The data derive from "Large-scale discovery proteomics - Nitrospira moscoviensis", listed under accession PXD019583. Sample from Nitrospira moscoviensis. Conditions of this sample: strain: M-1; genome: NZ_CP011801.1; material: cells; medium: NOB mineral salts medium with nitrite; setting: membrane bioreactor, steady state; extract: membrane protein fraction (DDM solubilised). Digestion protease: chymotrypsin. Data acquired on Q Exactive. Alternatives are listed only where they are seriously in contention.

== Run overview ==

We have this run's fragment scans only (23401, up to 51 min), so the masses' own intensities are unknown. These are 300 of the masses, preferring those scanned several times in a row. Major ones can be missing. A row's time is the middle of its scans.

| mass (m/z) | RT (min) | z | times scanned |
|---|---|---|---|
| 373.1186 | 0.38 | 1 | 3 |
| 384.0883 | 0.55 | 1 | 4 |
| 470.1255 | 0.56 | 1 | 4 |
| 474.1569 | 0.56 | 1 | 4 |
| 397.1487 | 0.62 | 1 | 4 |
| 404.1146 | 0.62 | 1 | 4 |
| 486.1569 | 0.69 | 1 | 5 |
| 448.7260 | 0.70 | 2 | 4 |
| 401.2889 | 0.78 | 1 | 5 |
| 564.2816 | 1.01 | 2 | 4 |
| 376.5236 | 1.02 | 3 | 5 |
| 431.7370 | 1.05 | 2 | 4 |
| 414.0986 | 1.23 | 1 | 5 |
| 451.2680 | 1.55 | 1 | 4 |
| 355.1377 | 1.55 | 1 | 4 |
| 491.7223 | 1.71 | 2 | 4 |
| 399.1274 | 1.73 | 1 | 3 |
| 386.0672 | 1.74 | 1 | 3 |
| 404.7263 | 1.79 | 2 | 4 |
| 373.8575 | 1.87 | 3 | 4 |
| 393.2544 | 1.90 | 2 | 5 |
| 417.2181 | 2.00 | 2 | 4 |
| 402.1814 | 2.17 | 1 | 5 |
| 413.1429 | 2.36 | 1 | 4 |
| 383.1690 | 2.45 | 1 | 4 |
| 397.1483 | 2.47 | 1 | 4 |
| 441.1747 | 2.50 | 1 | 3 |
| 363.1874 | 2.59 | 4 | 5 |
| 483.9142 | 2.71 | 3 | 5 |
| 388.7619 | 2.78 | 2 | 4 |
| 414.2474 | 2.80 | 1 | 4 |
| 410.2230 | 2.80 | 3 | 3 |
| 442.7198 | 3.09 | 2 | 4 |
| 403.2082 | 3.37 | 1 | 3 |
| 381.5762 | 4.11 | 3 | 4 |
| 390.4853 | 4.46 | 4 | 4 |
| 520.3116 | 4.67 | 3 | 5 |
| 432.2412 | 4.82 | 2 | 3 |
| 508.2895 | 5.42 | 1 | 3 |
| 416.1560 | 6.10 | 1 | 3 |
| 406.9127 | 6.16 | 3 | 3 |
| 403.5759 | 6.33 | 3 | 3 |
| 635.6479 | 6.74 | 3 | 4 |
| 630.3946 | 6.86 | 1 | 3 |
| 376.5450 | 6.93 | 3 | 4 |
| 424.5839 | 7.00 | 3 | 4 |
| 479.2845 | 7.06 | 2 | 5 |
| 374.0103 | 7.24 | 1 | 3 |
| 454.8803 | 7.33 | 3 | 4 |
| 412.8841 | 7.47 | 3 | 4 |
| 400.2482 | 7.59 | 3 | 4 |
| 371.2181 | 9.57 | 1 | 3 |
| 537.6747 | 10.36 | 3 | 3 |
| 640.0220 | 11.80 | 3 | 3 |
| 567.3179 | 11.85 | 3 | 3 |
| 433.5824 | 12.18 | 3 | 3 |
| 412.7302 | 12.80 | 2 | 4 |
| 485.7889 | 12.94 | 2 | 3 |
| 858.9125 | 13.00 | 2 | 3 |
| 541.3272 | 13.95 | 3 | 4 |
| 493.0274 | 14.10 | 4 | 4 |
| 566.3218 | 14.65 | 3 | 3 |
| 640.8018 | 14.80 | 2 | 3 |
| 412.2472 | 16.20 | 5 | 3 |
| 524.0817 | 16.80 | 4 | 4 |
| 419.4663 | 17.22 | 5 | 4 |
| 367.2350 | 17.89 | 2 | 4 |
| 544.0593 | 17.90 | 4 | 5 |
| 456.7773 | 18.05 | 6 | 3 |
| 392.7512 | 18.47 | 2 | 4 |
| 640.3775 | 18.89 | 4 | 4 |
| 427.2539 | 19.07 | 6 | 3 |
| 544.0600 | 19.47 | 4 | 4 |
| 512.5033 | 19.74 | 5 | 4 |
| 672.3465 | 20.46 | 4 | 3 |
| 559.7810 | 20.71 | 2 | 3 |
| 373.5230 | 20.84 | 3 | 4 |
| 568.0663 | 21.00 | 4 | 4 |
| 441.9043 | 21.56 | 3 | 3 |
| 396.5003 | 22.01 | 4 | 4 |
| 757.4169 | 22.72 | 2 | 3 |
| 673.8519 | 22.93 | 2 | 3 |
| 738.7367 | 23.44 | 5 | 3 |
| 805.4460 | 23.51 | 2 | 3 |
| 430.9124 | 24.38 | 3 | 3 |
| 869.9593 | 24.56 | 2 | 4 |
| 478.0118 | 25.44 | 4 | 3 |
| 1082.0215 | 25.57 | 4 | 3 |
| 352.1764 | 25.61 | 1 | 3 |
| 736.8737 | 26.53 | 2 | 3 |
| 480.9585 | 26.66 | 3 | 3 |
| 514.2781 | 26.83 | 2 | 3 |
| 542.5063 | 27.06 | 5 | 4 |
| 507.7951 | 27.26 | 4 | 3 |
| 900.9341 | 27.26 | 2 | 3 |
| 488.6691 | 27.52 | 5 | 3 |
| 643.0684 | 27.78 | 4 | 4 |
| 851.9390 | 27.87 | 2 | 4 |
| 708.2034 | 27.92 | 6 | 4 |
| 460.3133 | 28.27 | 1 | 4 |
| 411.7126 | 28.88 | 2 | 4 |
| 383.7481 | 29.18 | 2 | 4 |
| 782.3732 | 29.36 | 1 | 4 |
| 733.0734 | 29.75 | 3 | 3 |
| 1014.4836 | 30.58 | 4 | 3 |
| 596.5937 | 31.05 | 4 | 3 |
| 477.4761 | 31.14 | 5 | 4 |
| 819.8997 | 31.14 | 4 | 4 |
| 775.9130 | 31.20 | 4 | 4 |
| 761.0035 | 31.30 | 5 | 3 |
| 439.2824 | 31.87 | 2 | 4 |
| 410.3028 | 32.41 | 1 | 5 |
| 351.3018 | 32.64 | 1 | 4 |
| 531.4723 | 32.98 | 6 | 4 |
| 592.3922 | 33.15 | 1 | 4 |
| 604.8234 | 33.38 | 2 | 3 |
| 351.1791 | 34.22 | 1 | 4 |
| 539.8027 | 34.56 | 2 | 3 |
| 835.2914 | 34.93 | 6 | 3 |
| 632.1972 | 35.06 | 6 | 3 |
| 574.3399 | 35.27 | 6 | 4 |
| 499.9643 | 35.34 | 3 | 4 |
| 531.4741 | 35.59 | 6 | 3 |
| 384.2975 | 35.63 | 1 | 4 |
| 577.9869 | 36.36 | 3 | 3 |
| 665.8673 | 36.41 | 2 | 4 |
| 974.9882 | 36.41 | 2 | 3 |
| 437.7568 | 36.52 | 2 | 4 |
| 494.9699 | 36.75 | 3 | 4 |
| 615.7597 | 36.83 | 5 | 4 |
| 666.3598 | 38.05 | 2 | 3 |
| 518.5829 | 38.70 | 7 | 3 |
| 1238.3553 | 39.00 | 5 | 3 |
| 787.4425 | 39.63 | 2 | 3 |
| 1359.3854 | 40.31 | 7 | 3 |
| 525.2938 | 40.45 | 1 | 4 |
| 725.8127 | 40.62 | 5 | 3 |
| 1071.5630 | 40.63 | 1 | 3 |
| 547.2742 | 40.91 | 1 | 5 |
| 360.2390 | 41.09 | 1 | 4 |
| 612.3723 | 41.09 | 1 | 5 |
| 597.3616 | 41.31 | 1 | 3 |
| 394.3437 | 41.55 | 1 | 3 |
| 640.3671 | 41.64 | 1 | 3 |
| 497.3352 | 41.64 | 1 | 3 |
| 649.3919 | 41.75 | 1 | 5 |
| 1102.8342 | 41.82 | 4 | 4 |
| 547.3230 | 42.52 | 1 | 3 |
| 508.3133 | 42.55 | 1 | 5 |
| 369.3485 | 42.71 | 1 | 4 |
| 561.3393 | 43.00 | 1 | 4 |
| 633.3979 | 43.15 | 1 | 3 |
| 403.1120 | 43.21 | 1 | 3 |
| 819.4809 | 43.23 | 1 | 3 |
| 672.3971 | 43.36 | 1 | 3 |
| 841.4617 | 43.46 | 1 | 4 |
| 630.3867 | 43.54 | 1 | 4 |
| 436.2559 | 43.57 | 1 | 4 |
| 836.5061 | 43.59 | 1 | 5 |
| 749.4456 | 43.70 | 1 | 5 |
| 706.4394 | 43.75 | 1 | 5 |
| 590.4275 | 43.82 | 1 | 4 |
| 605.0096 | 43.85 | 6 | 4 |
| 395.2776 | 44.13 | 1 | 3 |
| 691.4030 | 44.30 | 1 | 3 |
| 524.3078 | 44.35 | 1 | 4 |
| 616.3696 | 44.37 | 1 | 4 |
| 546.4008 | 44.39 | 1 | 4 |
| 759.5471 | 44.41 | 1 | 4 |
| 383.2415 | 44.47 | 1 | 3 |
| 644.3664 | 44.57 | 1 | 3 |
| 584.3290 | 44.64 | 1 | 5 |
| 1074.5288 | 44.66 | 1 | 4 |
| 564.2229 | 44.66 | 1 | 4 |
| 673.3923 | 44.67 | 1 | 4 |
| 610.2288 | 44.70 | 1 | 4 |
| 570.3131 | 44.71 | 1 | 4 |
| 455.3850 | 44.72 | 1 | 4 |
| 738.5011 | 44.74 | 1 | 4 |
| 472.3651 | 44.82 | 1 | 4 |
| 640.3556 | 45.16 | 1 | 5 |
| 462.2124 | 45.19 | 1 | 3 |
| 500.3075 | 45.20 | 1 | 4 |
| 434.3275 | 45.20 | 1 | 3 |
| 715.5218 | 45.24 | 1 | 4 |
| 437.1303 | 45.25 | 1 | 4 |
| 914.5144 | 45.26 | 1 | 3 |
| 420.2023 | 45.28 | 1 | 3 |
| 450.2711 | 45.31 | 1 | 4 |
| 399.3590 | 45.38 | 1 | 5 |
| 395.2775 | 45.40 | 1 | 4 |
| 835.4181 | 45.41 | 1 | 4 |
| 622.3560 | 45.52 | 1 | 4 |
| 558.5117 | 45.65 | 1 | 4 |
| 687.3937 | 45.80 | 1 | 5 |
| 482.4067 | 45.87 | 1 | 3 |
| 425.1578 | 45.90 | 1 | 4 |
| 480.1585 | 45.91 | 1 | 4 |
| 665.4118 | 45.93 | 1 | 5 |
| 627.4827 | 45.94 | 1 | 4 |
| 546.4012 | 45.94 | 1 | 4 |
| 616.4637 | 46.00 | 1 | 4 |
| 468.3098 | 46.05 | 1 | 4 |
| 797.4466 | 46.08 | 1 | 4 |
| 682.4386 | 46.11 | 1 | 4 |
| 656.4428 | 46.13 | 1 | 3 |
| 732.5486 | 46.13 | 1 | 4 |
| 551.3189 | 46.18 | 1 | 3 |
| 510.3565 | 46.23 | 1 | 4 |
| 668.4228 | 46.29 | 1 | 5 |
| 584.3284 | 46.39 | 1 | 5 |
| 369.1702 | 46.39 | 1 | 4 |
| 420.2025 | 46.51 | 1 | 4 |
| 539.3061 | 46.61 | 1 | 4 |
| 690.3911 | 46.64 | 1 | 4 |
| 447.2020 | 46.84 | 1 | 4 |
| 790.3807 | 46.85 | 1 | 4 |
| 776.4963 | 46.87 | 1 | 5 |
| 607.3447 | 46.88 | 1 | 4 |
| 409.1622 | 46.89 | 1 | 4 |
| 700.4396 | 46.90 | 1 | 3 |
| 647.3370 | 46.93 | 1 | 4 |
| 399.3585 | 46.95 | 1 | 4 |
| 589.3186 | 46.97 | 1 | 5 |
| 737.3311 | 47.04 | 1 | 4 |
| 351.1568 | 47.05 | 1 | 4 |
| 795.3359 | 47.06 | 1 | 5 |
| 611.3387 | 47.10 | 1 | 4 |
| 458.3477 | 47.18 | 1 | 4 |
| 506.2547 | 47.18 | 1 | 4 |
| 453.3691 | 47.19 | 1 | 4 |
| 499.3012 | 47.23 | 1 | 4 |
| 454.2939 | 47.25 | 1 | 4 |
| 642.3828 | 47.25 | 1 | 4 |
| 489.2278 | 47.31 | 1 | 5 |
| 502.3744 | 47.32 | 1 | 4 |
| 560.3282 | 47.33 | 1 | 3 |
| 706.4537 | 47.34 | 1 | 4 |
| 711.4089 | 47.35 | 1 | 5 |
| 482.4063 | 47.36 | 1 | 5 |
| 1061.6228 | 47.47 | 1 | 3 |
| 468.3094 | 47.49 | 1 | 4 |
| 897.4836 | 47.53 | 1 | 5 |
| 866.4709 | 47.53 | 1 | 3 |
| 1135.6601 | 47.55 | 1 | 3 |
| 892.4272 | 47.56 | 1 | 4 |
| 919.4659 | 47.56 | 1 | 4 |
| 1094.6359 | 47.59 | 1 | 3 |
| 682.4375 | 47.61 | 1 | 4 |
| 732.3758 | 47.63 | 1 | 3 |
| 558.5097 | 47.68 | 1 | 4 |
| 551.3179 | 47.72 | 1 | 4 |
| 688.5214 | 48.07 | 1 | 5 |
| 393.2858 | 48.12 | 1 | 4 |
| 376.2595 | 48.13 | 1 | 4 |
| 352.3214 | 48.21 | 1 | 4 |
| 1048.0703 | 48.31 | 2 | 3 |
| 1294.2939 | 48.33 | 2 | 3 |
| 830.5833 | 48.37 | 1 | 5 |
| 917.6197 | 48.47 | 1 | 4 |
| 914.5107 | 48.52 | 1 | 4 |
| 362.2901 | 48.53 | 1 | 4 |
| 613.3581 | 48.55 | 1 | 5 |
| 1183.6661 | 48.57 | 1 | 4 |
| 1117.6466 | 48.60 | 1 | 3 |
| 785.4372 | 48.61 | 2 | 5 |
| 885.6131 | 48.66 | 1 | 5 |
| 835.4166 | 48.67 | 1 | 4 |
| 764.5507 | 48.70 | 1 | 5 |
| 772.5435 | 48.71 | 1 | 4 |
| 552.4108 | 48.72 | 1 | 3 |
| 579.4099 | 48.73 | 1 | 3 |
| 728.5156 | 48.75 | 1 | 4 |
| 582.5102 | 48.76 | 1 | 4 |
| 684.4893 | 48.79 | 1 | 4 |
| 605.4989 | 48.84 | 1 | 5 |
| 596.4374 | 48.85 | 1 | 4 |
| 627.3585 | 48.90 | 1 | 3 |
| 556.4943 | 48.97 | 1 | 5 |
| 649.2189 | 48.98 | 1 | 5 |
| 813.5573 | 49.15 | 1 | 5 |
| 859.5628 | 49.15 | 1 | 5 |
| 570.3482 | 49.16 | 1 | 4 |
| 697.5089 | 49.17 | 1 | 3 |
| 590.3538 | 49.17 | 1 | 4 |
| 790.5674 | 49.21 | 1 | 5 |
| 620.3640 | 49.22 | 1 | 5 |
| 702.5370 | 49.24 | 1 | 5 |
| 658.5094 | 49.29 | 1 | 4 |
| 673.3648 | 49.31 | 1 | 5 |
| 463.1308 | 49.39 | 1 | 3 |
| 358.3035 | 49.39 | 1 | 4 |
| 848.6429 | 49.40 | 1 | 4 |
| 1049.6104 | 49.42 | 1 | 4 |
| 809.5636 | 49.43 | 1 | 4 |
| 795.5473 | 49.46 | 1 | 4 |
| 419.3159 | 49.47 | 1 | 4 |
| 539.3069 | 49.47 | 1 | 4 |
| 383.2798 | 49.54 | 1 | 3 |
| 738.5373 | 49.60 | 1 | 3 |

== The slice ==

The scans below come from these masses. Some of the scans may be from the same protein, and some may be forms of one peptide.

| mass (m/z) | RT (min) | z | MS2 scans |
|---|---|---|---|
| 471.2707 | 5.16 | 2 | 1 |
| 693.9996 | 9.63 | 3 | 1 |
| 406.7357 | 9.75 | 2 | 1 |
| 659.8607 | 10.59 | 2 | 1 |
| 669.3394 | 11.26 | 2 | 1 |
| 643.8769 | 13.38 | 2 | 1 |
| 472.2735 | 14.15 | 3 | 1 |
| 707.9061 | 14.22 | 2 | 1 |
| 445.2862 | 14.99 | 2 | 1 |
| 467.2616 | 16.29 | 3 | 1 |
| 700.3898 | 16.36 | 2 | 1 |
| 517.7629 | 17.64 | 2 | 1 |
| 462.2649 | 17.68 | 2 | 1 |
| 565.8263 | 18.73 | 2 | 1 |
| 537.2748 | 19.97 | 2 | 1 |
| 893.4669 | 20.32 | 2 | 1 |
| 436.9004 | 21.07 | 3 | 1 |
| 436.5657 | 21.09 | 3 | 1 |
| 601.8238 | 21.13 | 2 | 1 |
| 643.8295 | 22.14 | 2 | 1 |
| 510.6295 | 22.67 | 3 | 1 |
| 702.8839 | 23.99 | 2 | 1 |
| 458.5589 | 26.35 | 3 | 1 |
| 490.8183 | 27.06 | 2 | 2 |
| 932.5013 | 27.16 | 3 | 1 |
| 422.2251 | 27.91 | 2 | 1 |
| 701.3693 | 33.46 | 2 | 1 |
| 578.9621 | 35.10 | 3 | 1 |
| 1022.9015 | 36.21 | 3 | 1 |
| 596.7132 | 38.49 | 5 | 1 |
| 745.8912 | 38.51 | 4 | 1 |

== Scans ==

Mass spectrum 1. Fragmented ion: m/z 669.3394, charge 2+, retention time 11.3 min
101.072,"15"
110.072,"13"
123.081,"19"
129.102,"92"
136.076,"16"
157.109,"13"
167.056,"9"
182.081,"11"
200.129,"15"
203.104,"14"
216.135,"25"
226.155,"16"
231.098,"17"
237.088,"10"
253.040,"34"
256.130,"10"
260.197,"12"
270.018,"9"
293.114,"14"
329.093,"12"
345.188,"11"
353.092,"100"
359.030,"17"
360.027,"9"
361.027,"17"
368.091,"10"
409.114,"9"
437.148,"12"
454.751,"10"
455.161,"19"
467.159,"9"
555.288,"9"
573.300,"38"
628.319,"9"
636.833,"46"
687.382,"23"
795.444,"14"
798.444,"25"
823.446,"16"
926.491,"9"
Match: RDLSTPKQTEY
Confidence: high
Identified fragments:
101.072  immonium Q
136.076  immonium Y
182.081  y1
293.114  y2-H2O
454.751  b8-H2O 2+
555.288  b5-H2O
573.300  b5
798.444  b7
926.491  b8

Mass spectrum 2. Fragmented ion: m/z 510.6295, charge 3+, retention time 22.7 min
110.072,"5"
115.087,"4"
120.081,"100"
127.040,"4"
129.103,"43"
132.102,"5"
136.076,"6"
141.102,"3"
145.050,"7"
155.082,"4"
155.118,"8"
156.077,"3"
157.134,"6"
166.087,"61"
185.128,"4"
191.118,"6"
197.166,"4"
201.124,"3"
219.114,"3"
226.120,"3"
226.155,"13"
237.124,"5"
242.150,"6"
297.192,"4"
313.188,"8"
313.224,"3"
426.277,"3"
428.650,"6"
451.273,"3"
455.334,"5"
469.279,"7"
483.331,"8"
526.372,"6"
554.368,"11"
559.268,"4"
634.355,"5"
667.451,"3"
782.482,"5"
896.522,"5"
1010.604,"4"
Match: KIAGIAIDNPKATAF
Confidence: very high
Identified fragments:
120.081  immonium F
157.134  int(IA-CO)
166.087  y1
185.128  int(IA)
219.114  y2-H2O
226.155  int(PK)
237.124  y2
242.150  int(IAG)
297.192  int(PKA)
313.188  int(AGIA)
313.224  b3
455.334  a5
469.279  int(PKATA)
483.331  b5
526.372  a6
554.368  b6
634.355  y6
667.451  b7
782.482  b8
896.522  b9

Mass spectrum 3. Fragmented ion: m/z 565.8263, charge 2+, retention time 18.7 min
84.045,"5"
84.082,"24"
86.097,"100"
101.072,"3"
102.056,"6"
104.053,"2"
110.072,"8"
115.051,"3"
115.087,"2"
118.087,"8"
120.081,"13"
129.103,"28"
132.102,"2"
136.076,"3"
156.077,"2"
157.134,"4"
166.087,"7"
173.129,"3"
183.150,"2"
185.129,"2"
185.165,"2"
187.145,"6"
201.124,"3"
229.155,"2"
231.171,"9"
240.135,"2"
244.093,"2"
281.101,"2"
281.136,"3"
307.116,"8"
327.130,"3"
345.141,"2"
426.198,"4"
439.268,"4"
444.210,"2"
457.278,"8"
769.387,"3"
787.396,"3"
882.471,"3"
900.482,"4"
Match: GGETVKAGSIIV
Confidence: very high
Identified fragments:
84.045  immonium E-H2O
84.082  immonium K-NH3
86.097  immonium L/I
102.056  immonium E
115.051  b2
118.087  y1
173.129  int(TV-CO)
201.124  int(TV)
231.171  y2
244.093  b3
327.130  b4-H2O
345.141  b4
426.198  b5-H2O
444.210  b5
769.387  b9-H2O
787.396  b9
882.471  b10-H2O
900.482  b10

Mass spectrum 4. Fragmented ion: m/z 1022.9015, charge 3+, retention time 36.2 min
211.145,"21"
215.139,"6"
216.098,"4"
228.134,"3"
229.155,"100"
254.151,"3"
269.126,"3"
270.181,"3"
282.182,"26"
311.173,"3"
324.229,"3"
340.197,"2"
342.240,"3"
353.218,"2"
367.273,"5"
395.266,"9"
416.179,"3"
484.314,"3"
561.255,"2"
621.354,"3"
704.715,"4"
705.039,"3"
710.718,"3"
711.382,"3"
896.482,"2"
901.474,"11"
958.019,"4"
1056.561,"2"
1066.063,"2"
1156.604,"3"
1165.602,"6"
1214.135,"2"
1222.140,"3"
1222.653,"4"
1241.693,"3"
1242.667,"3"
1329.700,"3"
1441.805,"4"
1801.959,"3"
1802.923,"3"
Match: AITGKTAGRNASISISSADINTAELPIALPL at M+1
Confidence: high
Identified fragments:
211.145  y2-H2O
215.139  int(IT)
216.098  int(NT)
228.134  int(IN)
229.155  y2
282.182  int(PIA)
324.229  y3-H2O
342.240  y3
395.266  y4-H2O
416.179  int(NTAE)
621.354  b13 2+
901.474  b19 2+
958.019  b20 2+
1056.561  b22-H2O 2+
1156.604  b24-H2O 2+
1165.602  b24 2+
1222.140  b25 2+
1241.693  b13
1441.805  b15
1801.959  b19

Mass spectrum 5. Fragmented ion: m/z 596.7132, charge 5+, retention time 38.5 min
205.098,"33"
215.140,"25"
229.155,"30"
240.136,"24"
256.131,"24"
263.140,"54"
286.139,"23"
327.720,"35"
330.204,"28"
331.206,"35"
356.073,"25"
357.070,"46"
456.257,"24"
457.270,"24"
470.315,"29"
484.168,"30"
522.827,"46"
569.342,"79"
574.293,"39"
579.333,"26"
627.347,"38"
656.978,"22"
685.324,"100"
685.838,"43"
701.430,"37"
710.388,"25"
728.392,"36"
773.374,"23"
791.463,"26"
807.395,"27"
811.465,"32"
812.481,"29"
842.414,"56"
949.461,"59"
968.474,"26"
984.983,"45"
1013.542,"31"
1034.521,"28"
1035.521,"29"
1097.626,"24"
Match: ALDRLLETVADVAKDMRDEGTRTIQY
Confidence: high
Identified fragments:
286.139  int(VAD)
456.257  b4
457.270  int(LLET)
569.342  b5
656.978  y17 3+
685.324  y11 2+
811.465  b7
842.414  y14 2+
949.461  y16 2+
984.983  y17 2+
1034.521  y18 2+

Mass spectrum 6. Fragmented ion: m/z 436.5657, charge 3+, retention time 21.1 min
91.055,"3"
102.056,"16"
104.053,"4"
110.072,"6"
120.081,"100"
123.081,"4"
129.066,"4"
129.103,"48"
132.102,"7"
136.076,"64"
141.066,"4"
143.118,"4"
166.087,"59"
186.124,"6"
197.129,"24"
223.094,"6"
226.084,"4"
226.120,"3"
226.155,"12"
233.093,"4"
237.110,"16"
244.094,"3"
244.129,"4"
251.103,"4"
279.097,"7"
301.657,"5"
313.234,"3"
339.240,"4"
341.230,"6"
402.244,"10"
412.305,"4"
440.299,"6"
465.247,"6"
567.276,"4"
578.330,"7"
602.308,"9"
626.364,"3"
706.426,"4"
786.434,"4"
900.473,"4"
Match: MRKADIANEIF
Confidence: moderate
Identified fragments:
102.056  immonium E
104.053  immonium M
120.081  immonium F
166.087  y1
301.657  b5 2+
602.308  b5
786.434  b7
900.473  b8

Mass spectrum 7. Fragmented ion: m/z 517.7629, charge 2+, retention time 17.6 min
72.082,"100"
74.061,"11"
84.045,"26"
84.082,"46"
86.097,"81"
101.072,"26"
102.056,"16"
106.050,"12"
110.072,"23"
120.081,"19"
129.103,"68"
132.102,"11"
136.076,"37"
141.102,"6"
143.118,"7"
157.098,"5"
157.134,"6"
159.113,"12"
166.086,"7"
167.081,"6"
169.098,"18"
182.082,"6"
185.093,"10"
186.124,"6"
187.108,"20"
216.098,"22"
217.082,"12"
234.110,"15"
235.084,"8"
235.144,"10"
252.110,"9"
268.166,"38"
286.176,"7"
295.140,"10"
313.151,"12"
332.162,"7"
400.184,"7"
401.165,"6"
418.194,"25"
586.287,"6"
Match: VSVYPAPSQS
Confidence: very high
Identified fragments:
72.082  immonium V
84.045  immonium Q-NH3
101.072  immonium Q
106.050  y1
136.076  immonium Y
157.098  int(PS-CO)
159.113  a2
167.081  int(PS-H2O)
169.098  b2-H2O
185.093  int(PS)
187.108  b2
216.098  y2-H2O
217.082  y2-NH3
234.110  y2
268.166  b3-H2O
286.176  b3
295.140  int(PSQ-H2O)
313.151  int(PSQ)
332.162  int(YPA)
400.184  y4-H2O
401.165  y4-NH3
418.194  y4
586.287  y6

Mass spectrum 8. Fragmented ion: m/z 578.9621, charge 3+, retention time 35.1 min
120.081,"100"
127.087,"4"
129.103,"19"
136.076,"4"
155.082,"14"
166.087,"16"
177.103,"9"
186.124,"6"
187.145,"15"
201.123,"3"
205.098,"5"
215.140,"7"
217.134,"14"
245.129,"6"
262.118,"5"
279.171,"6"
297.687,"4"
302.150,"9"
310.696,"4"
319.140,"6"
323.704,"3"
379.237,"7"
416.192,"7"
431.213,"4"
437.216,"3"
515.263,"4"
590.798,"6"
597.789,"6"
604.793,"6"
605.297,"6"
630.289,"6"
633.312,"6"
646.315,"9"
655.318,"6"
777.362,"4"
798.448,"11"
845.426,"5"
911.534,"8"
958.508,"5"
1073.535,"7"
Match: FPGFNVDLGRDHTLF
Confidence: very high
Identified fragments:
120.081  immonium F
127.087  int(PG-CO)
155.082  int(PG)
166.087  y1
177.103  int(GF-CO)
187.145  int(TL-CO)
205.098  int(GF)
215.140  int(TL)
217.134  a2
245.129  b2
262.118  int(FN)
279.171  y2
302.150  b3
319.140  int(GFN)
416.192  int(PGFN)
431.213  b4-H2O
515.263  int(PGFNV)
630.289  int(PGFNVD)
777.362  b7
845.426  y7
958.508  y8
1073.535  y9

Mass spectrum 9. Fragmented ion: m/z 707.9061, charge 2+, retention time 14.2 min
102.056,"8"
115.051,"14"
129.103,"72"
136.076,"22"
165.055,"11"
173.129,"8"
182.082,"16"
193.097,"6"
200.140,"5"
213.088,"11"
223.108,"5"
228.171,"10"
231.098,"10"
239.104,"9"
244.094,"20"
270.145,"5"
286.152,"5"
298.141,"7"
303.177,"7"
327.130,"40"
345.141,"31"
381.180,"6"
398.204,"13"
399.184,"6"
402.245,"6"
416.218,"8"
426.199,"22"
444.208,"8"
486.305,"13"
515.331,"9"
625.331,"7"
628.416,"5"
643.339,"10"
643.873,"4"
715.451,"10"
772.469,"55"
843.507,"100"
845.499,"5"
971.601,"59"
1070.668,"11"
Relative to scan 3, this peptide measures about 284.16 Da heavier. The peaks in common include that scan's b2, b3, b4 and b5. Shifted by that mass: scan 3's y1 to 402.245 (y3 here), y2 to 515.331 (y4 here).
Match: GGETVKAGSIIVRQ
Confidence: very high
Identified fragments:
102.056  immonium E
115.051  b2
200.140  int(KA)
213.088  int(ET-H2O)
228.171  int(VK)
231.098  int(ET)
244.094  b3
286.152  y2-NH3
303.177  y2
327.130  b4-H2O
345.141  b4
402.245  y3
416.218  a5
426.199  b5-H2O
444.208  b5
486.305  y9 2+
515.331  y4
625.331  b7-H2O
628.416  y5
643.339  b7
715.451  y6
772.469  y7
843.507  y8
971.601  y9
1070.668  y10

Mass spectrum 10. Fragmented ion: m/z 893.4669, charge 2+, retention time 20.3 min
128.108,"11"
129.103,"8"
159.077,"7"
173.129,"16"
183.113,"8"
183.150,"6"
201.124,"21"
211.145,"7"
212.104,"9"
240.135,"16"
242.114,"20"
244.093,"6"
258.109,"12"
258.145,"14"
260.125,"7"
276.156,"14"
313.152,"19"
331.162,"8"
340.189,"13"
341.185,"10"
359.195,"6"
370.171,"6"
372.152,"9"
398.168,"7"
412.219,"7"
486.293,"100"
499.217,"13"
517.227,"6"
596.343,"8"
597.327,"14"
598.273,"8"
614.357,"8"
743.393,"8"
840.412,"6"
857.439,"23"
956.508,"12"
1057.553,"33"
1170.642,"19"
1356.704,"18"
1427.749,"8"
Match: VTGTAGEITVNEQPLEK
Confidence: very high
Identified fragments:
129.103  y1-H2O
159.077  int(TG)
173.129  a2
183.113  b2-H2O
183.150  int(PL-CO)
201.124  b2
211.145  int(PL)
240.135  b3-H2O
242.114  int(TGT-H2O)
244.093  int(NE)
258.109  int(EQ)
258.145  b3
260.125  int(TGT)
276.156  y2
331.162  int(TGTA)
340.189  int(PLE)
341.185  b4-H2O
359.195  b4
372.152  int(NEQ)
412.219  b5-H2O
486.293  y4
596.343  y5-H2O
597.327  y5-NH3
614.357  y5
743.393  y6
840.412  y7-NH3
857.439  y7
956.508  y8
1057.553  y9
1170.642  y10
1356.704  y12
1427.749  y13

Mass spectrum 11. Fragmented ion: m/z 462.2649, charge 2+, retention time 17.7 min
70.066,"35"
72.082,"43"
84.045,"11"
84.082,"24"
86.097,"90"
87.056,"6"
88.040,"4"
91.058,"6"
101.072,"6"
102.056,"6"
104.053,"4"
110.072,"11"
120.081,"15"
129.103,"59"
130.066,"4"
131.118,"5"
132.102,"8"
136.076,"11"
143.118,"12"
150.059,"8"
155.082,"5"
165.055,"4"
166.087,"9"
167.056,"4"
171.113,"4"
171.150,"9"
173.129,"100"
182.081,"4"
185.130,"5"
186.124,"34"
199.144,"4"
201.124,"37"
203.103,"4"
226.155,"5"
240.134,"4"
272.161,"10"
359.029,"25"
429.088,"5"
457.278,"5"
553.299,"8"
Match: SLAVGKTTF
Confidence: high
Identified fragments:
72.082  immonium V
84.082  immonium K-NH3
86.097  immonium L/I
120.081  immonium F
143.118  int(AV-CO)
166.087  y1
171.113  int(AV)
173.129  a2
185.130  int(LA)
186.124  int(GK)
201.124  b2
203.103  int(TT)
272.161  b3
553.299  y5

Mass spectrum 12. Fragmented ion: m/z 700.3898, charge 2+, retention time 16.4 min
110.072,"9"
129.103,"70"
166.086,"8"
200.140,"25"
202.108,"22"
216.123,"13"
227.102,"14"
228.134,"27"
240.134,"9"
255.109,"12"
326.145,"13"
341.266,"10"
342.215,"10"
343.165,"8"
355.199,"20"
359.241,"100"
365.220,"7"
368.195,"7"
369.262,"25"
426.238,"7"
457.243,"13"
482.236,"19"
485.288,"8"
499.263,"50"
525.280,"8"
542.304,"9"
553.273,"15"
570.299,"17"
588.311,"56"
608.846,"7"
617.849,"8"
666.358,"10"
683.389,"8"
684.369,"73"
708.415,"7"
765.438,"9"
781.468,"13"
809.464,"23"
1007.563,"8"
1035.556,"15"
Match: RLVPNQTPEKAF
Confidence: high
Identified fragments:
166.086  y1
341.266  a3
365.220  y3
369.262  b3
608.846  b11-H2O 2+
617.849  b11 2+
708.415  b6
781.468  a7
809.464  b7
1007.563  a9
1035.556  b9

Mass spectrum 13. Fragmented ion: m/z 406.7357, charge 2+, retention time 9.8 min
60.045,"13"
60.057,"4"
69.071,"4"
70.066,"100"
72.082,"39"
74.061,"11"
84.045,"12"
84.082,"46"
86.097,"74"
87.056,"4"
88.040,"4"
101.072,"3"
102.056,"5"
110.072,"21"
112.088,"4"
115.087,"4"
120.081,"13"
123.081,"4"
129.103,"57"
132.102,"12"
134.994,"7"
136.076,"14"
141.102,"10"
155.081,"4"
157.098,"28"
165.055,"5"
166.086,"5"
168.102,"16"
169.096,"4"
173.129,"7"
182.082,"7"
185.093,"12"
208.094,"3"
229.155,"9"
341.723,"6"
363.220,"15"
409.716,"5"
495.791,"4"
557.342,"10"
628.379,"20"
Match: SPAARTPL
Confidence: very high
Identified fragments:
60.045  a1
70.066  immonium P
74.061  immonium T
86.097  immonium L/I
112.088  immonium R-NH3
132.102  y1
141.102  int(PA-CO)
157.098  a2
169.096  int(PA)
185.093  b2
229.155  y2
363.220  y7 2+
557.342  y5
628.379  y6

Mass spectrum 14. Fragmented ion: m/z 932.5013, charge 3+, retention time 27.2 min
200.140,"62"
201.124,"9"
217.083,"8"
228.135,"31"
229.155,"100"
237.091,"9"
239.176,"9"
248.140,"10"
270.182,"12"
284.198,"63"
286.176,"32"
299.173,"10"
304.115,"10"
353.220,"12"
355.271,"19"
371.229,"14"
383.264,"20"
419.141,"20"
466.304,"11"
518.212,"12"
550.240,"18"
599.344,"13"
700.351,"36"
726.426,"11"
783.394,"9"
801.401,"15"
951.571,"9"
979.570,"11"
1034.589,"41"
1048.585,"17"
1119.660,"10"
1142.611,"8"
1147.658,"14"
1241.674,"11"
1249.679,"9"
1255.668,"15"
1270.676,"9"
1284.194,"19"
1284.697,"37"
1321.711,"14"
Match: NIATIGRPGVPAPETPSRAPIPSTEGPL
Confidence: high
Identified fragments:
200.140  a2
228.135  b2
229.155  y2
286.176  y3
299.173  b3
700.351  y7
726.426  b7
951.571  a10
979.570  b10
1048.585  b21 2+
1119.660  a12
1147.658  b12
1255.668  b25 2+
1284.194  b26 2+
1284.697  y26 2+
1321.711  y13

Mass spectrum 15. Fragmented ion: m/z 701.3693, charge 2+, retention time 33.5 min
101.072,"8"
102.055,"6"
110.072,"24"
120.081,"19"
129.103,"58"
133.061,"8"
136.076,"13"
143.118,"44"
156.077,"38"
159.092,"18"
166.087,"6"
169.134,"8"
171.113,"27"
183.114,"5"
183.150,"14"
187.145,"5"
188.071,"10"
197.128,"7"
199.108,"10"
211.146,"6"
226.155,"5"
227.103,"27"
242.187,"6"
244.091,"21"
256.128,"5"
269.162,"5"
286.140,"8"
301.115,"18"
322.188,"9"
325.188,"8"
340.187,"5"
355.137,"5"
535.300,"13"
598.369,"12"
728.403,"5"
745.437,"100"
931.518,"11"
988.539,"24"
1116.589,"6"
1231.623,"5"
Match: AVDQGWPINVRF
Confidence: very high
Identified fragments:
101.072  immonium Q
120.081  immonium F
143.118  a2
159.092  immonium W
166.087  y1
171.113  b2
183.150  int(PI-CO)
211.146  int(PI)
244.091  int(DQ)
286.140  b3
301.115  int(DQG)
322.188  y2
325.188  int(PIN)
535.300  y4
745.437  y6
931.518  y7
988.539  y8
1116.589  y9
1231.623  y10

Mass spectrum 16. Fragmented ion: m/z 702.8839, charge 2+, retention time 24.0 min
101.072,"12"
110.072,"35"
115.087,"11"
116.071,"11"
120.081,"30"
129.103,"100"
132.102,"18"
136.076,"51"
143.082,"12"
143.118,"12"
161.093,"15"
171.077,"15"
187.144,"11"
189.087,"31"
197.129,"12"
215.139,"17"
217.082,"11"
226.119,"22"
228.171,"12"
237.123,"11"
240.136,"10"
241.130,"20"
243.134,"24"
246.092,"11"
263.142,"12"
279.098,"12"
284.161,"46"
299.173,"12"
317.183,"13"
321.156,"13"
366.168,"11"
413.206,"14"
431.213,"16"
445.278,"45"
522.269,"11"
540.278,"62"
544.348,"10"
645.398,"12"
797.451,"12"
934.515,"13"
Match: STIETDLTVKQGL
Confidence: very high
Identified fragments:
101.072  immonium Q
132.102  y1
161.093  a2
171.077  b2-H2O
189.087  b2
284.161  b3-H2O
299.173  y3-H2O
317.183  y3
413.206  b4-H2O
431.213  b4
445.278  y4
544.348  y5
645.398  y6

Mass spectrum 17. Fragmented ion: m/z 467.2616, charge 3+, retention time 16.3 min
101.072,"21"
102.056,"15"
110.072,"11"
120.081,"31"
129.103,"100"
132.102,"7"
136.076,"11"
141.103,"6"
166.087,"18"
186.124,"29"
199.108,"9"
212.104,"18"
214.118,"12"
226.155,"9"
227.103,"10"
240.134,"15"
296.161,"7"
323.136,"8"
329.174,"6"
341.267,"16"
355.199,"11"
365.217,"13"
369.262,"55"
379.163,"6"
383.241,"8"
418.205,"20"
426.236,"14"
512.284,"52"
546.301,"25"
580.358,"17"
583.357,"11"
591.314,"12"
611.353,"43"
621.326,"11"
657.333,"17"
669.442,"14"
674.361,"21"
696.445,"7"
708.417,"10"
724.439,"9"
The same neutral mass as scan 12, in a different charge state and at about the same time. Recurring here: that scan's b3, b6, y1 and y3.
Match: RLVPNQTPEKAF
Confidence: very high
Identified fragments:
101.072  immonium Q
102.056  immonium E
120.081  immonium F
166.087  y1
296.161  y5 2+
341.267  a3
355.199  int(PEK)
365.217  y3
369.262  b3
426.236  int(PEKA)
580.358  b5
591.314  y5
708.417  b6

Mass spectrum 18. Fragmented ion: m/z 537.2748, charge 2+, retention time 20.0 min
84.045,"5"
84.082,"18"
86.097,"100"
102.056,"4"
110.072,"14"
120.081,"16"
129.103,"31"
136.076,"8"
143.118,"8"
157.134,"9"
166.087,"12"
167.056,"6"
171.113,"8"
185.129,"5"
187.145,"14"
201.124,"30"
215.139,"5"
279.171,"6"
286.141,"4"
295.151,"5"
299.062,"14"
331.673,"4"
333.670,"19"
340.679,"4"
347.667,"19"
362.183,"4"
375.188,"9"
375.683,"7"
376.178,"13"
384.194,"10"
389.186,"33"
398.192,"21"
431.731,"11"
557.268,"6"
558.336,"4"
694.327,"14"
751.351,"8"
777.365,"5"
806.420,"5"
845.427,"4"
Compared with scan 8, this peptide measures about 661.33 Da lighter. Shared peaks include that scan's y1, y2 and y7.
Match: DLGRDHTLF
Confidence: very high
Identified fragments:
86.097  immonium L/I
110.072  immonium H
120.081  immonium F
143.118  int(LG-CO)
166.087  y1
171.113  int(LG)
187.145  int(TL-CO)
201.124  a2
215.139  int(TL)
279.171  y2
286.141  b3
347.667  b6 2+
389.186  b7-H2O 2+
398.192  b7 2+
557.268  b5
694.327  b6
777.365  b7-H2O
845.427  y7

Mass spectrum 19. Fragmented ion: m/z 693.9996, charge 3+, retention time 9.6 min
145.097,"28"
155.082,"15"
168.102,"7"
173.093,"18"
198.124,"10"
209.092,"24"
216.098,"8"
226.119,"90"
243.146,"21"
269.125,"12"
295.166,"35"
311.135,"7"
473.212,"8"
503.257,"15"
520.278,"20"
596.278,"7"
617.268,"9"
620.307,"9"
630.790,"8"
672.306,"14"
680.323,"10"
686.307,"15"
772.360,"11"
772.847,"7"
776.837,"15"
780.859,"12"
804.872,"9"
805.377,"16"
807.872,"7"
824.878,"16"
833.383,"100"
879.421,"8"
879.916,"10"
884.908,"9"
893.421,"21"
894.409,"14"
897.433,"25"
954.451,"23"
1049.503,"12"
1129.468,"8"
Match: ATNKGGGSSRN[+0.9840]GRDSNPQYL
Confidence: high
Identified fragments:
145.097  a2
155.082  b2-H2O
173.093  b2
198.124  int(PQ-CO)
216.098  int(TN)
226.119  int(PQ)
243.146  int(NK)
269.125  b3-H2O
295.166  y2
473.212  int(RDSN)
503.257  y4-NH3
520.278  y4
680.323  b14 2+
780.859  b16 2+
804.872  y15 2+
805.377  y15 2+ M+1
824.878  y16-NH3 2+
833.383  y16 2+
884.908  b18-NH3 2+
893.421  b18 2+
897.433  y17 2+
954.451  y18 2+
1049.503  y9

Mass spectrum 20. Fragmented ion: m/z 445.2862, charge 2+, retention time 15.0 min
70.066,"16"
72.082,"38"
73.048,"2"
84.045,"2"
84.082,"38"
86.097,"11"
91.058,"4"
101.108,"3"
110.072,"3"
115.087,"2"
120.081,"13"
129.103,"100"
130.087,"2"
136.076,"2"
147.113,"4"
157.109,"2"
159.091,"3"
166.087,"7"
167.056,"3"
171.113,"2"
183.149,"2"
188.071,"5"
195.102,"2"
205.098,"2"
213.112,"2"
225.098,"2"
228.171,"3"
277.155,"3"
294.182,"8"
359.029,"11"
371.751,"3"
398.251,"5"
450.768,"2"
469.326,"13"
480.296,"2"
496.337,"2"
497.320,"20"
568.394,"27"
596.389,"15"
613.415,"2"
Match: RIAGVVKF
Confidence: very high
Identified fragments:
72.082  immonium V
84.082  immonium K-NH3
86.097  immonium L/I
101.108  immonium K
120.081  immonium F
166.087  y1
277.155  y2-NH3
294.182  y2
398.251  b4
469.326  a5
480.296  b5-NH3
497.320  b5
568.394  a6
596.389  b6

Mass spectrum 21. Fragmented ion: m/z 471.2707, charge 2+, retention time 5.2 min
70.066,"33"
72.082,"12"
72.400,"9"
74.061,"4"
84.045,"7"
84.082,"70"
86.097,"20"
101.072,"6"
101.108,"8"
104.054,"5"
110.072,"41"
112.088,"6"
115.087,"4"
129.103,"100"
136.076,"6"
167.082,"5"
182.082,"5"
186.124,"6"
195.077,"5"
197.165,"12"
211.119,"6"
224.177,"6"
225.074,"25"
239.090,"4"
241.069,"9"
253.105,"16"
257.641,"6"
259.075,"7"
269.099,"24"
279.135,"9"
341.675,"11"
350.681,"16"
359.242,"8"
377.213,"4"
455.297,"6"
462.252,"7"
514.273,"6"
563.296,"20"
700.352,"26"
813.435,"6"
Match: KIHTTRW
Confidence: very high
Identified fragments:
74.061  immonium T
84.082  immonium K-NH3
86.097  immonium L/I
101.108  a1
110.072  immonium H
112.088  immonium R-NH3
224.177  b2-H2O
341.675  y5-H2O 2+
350.681  y5 2+
462.252  y3
563.296  y4
700.352  y5
813.435  y6

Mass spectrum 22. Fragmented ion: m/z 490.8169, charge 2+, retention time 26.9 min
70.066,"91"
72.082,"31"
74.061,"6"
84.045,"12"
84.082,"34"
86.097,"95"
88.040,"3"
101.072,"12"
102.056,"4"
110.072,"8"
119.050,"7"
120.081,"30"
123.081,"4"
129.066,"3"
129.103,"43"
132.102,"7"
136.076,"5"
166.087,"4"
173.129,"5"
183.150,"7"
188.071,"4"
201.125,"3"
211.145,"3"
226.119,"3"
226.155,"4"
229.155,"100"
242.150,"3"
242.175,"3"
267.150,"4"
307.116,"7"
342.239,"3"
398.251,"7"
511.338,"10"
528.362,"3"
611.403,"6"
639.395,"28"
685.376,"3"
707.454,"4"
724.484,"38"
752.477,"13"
Match: RQIIQLPL
Confidence: very high
Identified fragments:
70.066  immonium P
84.045  immonium Q-NH3
86.097  immonium L/I
101.072  immonium Q
132.102  y1
211.145  y2-H2O
229.155  y2
242.150  int(QI)
342.239  y3
398.251  b3
511.338  b4
611.403  a5
639.395  b5
724.484  a6
752.477  b6

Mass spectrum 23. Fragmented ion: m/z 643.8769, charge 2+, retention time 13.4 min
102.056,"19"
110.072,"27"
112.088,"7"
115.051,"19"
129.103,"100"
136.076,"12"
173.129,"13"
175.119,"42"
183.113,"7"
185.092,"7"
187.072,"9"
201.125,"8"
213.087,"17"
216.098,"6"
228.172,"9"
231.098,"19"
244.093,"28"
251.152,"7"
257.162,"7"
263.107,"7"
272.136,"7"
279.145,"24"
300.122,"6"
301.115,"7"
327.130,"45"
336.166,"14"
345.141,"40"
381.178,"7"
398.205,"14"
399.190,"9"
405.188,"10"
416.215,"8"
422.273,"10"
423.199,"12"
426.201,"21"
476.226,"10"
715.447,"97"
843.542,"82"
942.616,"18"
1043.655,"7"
Compared with scan 9, the neutral mass is about 128.06 Da lighter. Recurring here: scan 9's b2, b3 and b4. Moved by the same mass, divided by the ion's charge: that scan's y2 to 175.119 (y1 here), y8 to 715.447 (y7 here), y9 to 843.542 (y8 here), y9 2+ to 422.273 (y8 2+ here), y10 to 942.616 (y9 here).
Match: GGETVKAGSIIVR
Confidence: very high
Identified fragments:
102.056  immonium E
112.088  immonium R-NH3
115.051  b2
173.129  int(TV-CO)
175.119  y1
183.113  int(TV-H2O)
187.072  int(GE)
201.125  int(TV)
213.087  int(ET-H2O)
216.098  a3
228.172  int(VK)
231.098  int(ET)
244.093  b3
257.162  y2-NH3
327.130  b4-H2O
345.141  b4
422.273  y8 2+
426.201  b5-H2O
715.447  y7
843.542  y8
942.616  y9
1043.655  y10

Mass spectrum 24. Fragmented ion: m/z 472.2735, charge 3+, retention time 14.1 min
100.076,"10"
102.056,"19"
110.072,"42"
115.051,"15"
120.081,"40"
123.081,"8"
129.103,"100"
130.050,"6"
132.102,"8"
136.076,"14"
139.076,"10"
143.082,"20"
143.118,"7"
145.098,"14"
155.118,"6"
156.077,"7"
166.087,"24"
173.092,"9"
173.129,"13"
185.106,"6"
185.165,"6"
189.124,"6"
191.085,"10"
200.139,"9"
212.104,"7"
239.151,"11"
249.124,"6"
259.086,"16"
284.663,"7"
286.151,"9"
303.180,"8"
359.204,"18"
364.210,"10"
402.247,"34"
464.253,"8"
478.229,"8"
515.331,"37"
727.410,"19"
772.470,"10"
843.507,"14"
Same neutral mass as scan 9, in a different charge state and at about the same time. The peaks in common include that scan's b2, y2, y3, y4, y7 and y8.
Match: GGETVKAGSIIVRQ
Confidence: high
Identified fragments:
102.056  immonium E
115.051  b2
130.050  y1-NH3
286.151  y2-NH3
303.180  y2
402.247  y3
515.331  y4
772.470  y7
843.507  y8

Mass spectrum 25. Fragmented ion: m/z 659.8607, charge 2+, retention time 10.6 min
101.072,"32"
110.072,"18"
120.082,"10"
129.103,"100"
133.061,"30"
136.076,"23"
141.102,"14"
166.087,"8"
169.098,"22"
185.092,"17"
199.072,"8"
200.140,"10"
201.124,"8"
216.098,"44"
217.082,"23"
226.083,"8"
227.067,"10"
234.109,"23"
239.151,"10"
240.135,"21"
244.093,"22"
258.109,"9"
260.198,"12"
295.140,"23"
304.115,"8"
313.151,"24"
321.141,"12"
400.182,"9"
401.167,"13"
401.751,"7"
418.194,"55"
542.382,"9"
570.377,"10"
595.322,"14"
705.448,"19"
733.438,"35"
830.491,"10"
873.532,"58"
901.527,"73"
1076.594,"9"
Against scan 7, the neutral mass is about 284.20 Da heavier. Recurring here: scan 7's y2 and y4. Moved by the same mass: scan 7's b3 to 570.377 (b5 here).
Match: RKVSVYPAPSQS
Confidence: very high
Identified fragments:
101.072  immonium Q
136.076  immonium Y
216.098  y2-H2O
217.082  y2-NH3
234.109  y2
295.140  int(PSQ-H2O)
304.115  y3-NH3
313.151  int(PSQ)
321.141  y3
400.182  y4-H2O
401.167  y4-NH3
418.194  y4
542.382  a5
570.377  b5
733.438  b6
830.491  b7
873.532  a8
901.527  b8

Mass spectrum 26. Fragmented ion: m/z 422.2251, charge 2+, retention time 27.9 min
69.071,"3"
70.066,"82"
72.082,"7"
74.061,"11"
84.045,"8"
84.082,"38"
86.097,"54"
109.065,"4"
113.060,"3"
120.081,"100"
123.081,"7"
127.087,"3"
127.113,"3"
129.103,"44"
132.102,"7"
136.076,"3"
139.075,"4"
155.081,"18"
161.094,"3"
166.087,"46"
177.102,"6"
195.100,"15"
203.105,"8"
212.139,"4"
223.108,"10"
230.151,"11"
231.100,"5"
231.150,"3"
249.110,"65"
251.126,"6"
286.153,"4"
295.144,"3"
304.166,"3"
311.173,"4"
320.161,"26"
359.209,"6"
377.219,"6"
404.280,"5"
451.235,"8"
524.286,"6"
Match: TKFFPGF
Confidence: very high
Identified fragments:
70.066  immonium P
74.061  a1
84.082  immonium K-NH3
120.081  immonium F
127.087  int(PG-CO)
155.081  int(PG)
166.087  y1
212.139  b2-H2O
223.108  y2
230.151  b2
295.144  int(FF)
311.173  b5 2+
320.161  y3
359.209  b3-H2O
377.219  b3
524.286  b4

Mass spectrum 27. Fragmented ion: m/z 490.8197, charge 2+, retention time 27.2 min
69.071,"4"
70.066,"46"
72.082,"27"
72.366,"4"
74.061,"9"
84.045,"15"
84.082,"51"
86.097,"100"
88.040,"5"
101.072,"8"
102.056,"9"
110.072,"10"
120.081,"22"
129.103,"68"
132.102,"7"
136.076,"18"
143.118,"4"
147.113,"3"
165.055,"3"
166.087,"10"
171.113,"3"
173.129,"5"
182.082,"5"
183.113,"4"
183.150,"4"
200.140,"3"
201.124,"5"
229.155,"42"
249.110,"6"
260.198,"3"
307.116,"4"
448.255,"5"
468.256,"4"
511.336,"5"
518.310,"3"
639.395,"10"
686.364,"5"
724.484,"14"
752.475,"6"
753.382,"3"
Same precursor as scan 22 and at about the same time. The peaks in common include that scan's b4, b5, b6, y1 and y2.
Match: RQIIQLPL
Confidence: high
Identified fragments:
70.066  immonium P
84.045  immonium Q-NH3
86.097  immonium L/I
101.072  immonium Q
132.102  y1
229.155  y2
511.336  b4
639.395  b5
724.484  a6
752.475  b6

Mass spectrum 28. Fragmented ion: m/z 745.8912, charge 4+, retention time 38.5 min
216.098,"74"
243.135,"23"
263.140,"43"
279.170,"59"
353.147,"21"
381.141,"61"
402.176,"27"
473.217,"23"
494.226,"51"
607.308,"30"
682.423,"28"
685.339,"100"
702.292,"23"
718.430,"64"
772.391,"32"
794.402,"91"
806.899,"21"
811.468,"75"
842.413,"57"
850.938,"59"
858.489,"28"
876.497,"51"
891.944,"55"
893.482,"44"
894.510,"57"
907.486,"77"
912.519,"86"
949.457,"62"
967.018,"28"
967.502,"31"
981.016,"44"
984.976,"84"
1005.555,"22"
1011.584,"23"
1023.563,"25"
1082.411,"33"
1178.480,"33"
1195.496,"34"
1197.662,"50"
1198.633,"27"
Match: ALDRLLETVADVAKDMRDEGTRTIQY at M+1
Confidence: high
Identified fragments:
682.423  b6
685.339  y11 2+
806.899  y13 2+
811.468  b7
842.413  y14 2+
891.944  y15 2+
894.510  b8-H2O
912.519  b8
949.457  y16 2+
984.976  y17 2+
1011.584  b9
1197.662  b11

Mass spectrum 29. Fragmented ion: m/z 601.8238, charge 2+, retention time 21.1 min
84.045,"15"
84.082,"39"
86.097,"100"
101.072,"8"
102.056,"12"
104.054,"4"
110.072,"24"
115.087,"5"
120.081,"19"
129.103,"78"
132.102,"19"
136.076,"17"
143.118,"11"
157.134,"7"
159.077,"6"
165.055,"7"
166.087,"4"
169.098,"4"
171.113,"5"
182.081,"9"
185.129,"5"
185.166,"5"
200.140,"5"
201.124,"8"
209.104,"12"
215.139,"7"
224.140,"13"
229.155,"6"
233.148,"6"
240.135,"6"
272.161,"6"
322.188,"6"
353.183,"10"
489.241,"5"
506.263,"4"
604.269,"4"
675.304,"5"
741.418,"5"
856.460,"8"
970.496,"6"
Match: AVDRVSIDGGTL
Confidence: high
Identified fragments:
86.097  immonium L/I
132.102  y1
143.118  a2
171.113  b2
215.139  y2-H2O
233.148  y2
272.161  y3-H2O
741.418  b7
856.460  b8
970.496  b10

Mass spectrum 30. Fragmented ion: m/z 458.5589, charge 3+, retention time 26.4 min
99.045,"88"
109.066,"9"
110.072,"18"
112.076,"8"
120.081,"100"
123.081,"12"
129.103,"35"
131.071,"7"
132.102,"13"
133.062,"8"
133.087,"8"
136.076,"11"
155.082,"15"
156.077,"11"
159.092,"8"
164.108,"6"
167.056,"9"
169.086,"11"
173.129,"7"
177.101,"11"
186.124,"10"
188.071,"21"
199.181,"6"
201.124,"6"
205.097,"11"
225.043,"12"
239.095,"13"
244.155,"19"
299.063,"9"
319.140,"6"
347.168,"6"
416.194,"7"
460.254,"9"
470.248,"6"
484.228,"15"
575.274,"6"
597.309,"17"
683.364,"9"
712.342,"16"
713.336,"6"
Compared with scan 8, this peptide measures about 361.21 Da lighter. Shifted by that mass: scan 8's y7 to 484.228 (y4 here), y8 to 597.309 (y5 here), y9 to 712.342 (y6 here).
Match: FPGFNVDLGRDH
Confidence: high
Identified fragments:
110.072  immonium H
120.081  immonium F
156.077  y1
205.097  y3-H2O 2+
319.140  int(GFN)
416.194  int(PGFN)
484.228  y4
597.309  y5
712.342  y6

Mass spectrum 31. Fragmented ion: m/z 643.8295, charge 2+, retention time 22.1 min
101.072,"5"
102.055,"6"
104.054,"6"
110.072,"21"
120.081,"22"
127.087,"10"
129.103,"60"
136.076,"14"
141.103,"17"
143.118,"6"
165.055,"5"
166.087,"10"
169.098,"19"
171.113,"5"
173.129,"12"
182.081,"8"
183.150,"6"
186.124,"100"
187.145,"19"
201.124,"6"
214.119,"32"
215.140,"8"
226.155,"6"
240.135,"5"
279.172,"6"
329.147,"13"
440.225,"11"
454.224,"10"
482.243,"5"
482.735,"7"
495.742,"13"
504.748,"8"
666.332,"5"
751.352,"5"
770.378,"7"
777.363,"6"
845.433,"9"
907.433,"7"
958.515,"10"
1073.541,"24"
Compared with scan 18, the neutral mass is about 213.11 Da heavier. Recurring here: scan 18's y1, y2 and y7. Shifted by that mass, divided by the ion's charge: that scan's b5 to 770.378 (b7 here), b6 to 907.433 (b8 here), b6 2+ to 454.224 (b8 2+ here), b7 2+ to 504.748 (b9 2+ here).
Match: NVDLGRDHTLF
Confidence: very high
Identified fragments:
110.072  immonium H
120.081  immonium F
143.118  int(LG-CO)
166.087  y1
171.113  int(LG)
186.124  a2
187.145  int(TL-CO)
214.119  b2
215.140  int(TL)
279.172  y2
329.147  b3
454.224  b8 2+
495.742  b9-H2O 2+
504.748  b9 2+
770.378  b7
845.433  y7
907.433  b8
958.515  y8
1073.541  y9

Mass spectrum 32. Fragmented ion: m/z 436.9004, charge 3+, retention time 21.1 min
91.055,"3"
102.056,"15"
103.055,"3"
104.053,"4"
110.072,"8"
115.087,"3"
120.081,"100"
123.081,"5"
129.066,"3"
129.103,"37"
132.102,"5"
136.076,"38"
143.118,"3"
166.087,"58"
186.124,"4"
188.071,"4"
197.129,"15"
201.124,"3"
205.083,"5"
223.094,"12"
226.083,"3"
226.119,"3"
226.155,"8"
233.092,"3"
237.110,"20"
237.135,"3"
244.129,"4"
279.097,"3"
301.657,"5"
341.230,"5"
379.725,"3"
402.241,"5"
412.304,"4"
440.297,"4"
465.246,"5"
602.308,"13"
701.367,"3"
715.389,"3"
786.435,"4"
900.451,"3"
Match: MRKADIANEIF at M+1
Confidence: moderate
Identified fragments:
102.056  immonium E
104.053  immonium M
120.081  immonium F
166.087  y1
301.657  b5 2+
602.308  b5
715.389  b6
786.435  b7

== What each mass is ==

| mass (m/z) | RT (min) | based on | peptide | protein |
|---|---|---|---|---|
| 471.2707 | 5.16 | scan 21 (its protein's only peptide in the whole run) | KIHTTRW | Uncharacterized protein (A0A0K2GDN3) (rests on one peptide) |
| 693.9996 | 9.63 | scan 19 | ATNKGGGSSRN[+0.9840]GRDSNPQYL | rpmA |
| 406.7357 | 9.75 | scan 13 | SPAARTPL | rpsI |
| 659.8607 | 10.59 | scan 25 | RKVSVYPAPSQS | rpmA |
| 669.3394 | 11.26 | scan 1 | RDLSTPKQTEY | AsmA domain-containing protein (A0A0K2G6P0) |
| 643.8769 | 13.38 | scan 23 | GGETVKAGSIIVR | rpmA |
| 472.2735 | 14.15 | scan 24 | GGETVKAGSIIVRQ | rpmA |
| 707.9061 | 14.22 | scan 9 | GGETVKAGSIIVRQ | rpmA |
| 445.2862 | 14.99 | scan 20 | RIAGVVKF | rpmA |
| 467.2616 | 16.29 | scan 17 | RLVPNQTPEKAF | Putative Peptidase M20 (A0A0K2GJ51) |
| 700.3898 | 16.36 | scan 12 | RLVPNQTPEKAF | Putative Peptidase M20 (A0A0K2GJ51) |
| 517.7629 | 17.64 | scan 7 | VSVYPAPSQS | rpmA |
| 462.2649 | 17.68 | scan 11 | SLAVGKTTF | AsmA domain-containing protein (A0A0K2G6P0) |
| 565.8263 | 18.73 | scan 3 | GGETVKAGSIIV | rpmA |
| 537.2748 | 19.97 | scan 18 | DLGRDHTLF | rpmA |
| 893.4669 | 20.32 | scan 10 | VTGTAGEITVNEQPLEK | rpsI |
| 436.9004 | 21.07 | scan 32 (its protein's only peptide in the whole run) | MRKADIANEIF at M+1 (uncertain) | ihfA, if the peptide is right (rests on one peptide) |
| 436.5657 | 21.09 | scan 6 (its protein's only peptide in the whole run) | MRKADIANEIF (uncertain) | ihfA, if the peptide is right (rests on one peptide) |
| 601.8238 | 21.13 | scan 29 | AVDRVSIDGGTL | AsmA domain-containing protein (A0A0K2G6P0) |
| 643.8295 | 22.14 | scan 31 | NVDLGRDHTLF | rpmA |
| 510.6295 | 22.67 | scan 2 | KIAGIAIDNPKATAF | AsmA domain-containing protein (A0A0K2G6P0) |
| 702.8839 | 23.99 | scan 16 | STIETDLTVKQGL | AsmA domain-containing protein (A0A0K2G6P0) |
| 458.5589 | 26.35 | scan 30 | FPGFNVDLGRDH | rpmA |
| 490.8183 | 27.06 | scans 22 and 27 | RQIIQLPL | rpsI |
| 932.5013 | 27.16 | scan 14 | NIATIGRPGVPAPETPSRAPIPSTEGPL | AsmA domain-containing protein (A0A0K2G6P0) |
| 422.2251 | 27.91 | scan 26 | TKFFPGF | rpmA |
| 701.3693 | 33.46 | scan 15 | AVDQGWPINVRF | Putative Peptidase M20 (A0A0K2GJ51) |
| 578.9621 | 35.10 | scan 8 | FPGFNVDLGRDHTLF | rpmA |
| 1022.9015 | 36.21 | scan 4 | AITGKTAGRNASISISSADINTAELPIALPL at M+1 | AsmA domain-containing protein (A0A0K2G6P0) |
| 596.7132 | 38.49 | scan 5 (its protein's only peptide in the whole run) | ALDRLLETVADVAKDMRDEGTRTIQY | Chemotaxis methyl-accepting receptor HlyB-like 4HB MCP domain-containing protein (A0A0K2GJ58) (rests on one peptide) |
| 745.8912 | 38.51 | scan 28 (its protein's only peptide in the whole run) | ALDRLLETVADVAKDMRDEGTRTIQY at M+1 | Chemotaxis methyl-accepting receptor HlyB-like 4HB MCP domain-containing protein (A0A0K2GJ58) (rests on one peptide) |

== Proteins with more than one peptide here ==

- Scans 1, 2, 4, 11, 14, 16 and 29: 7 peptides of AsmA domain-containing protein (NITMOv2_0201, A0A0K2G6P0). These scans cover residues 122-149, 156-167, 170-180, 234-273 and 398-425 of its 549 residues.
- Scans 3, 7, 8, 9, 18, 19, 20, 23, 24, 25, 26, 30 and 31: 12 peptides of Large ribosomal subunit protein bL27 (rpmA, A0A0K2G8Y6). These scans cover residues 2-21, 27-40, 43-60, 62-69 and 76-87 of its 87 residues.
- Scans 10, 13, 22 and 27: 3 peptides of Small ribosomal subunit protein uS9 (rpsI, A0A0K2GB35). These scans cover residues 21-37, 45-52 and 91-98 of its 130 residues.
- Scans 12, 15 and 17: 2 peptides of Putative Peptidase M20 (NITMOv2_4593, A0A0K2GJ51). These scans cover residues 135-146 and 328-339 of its 455 residues.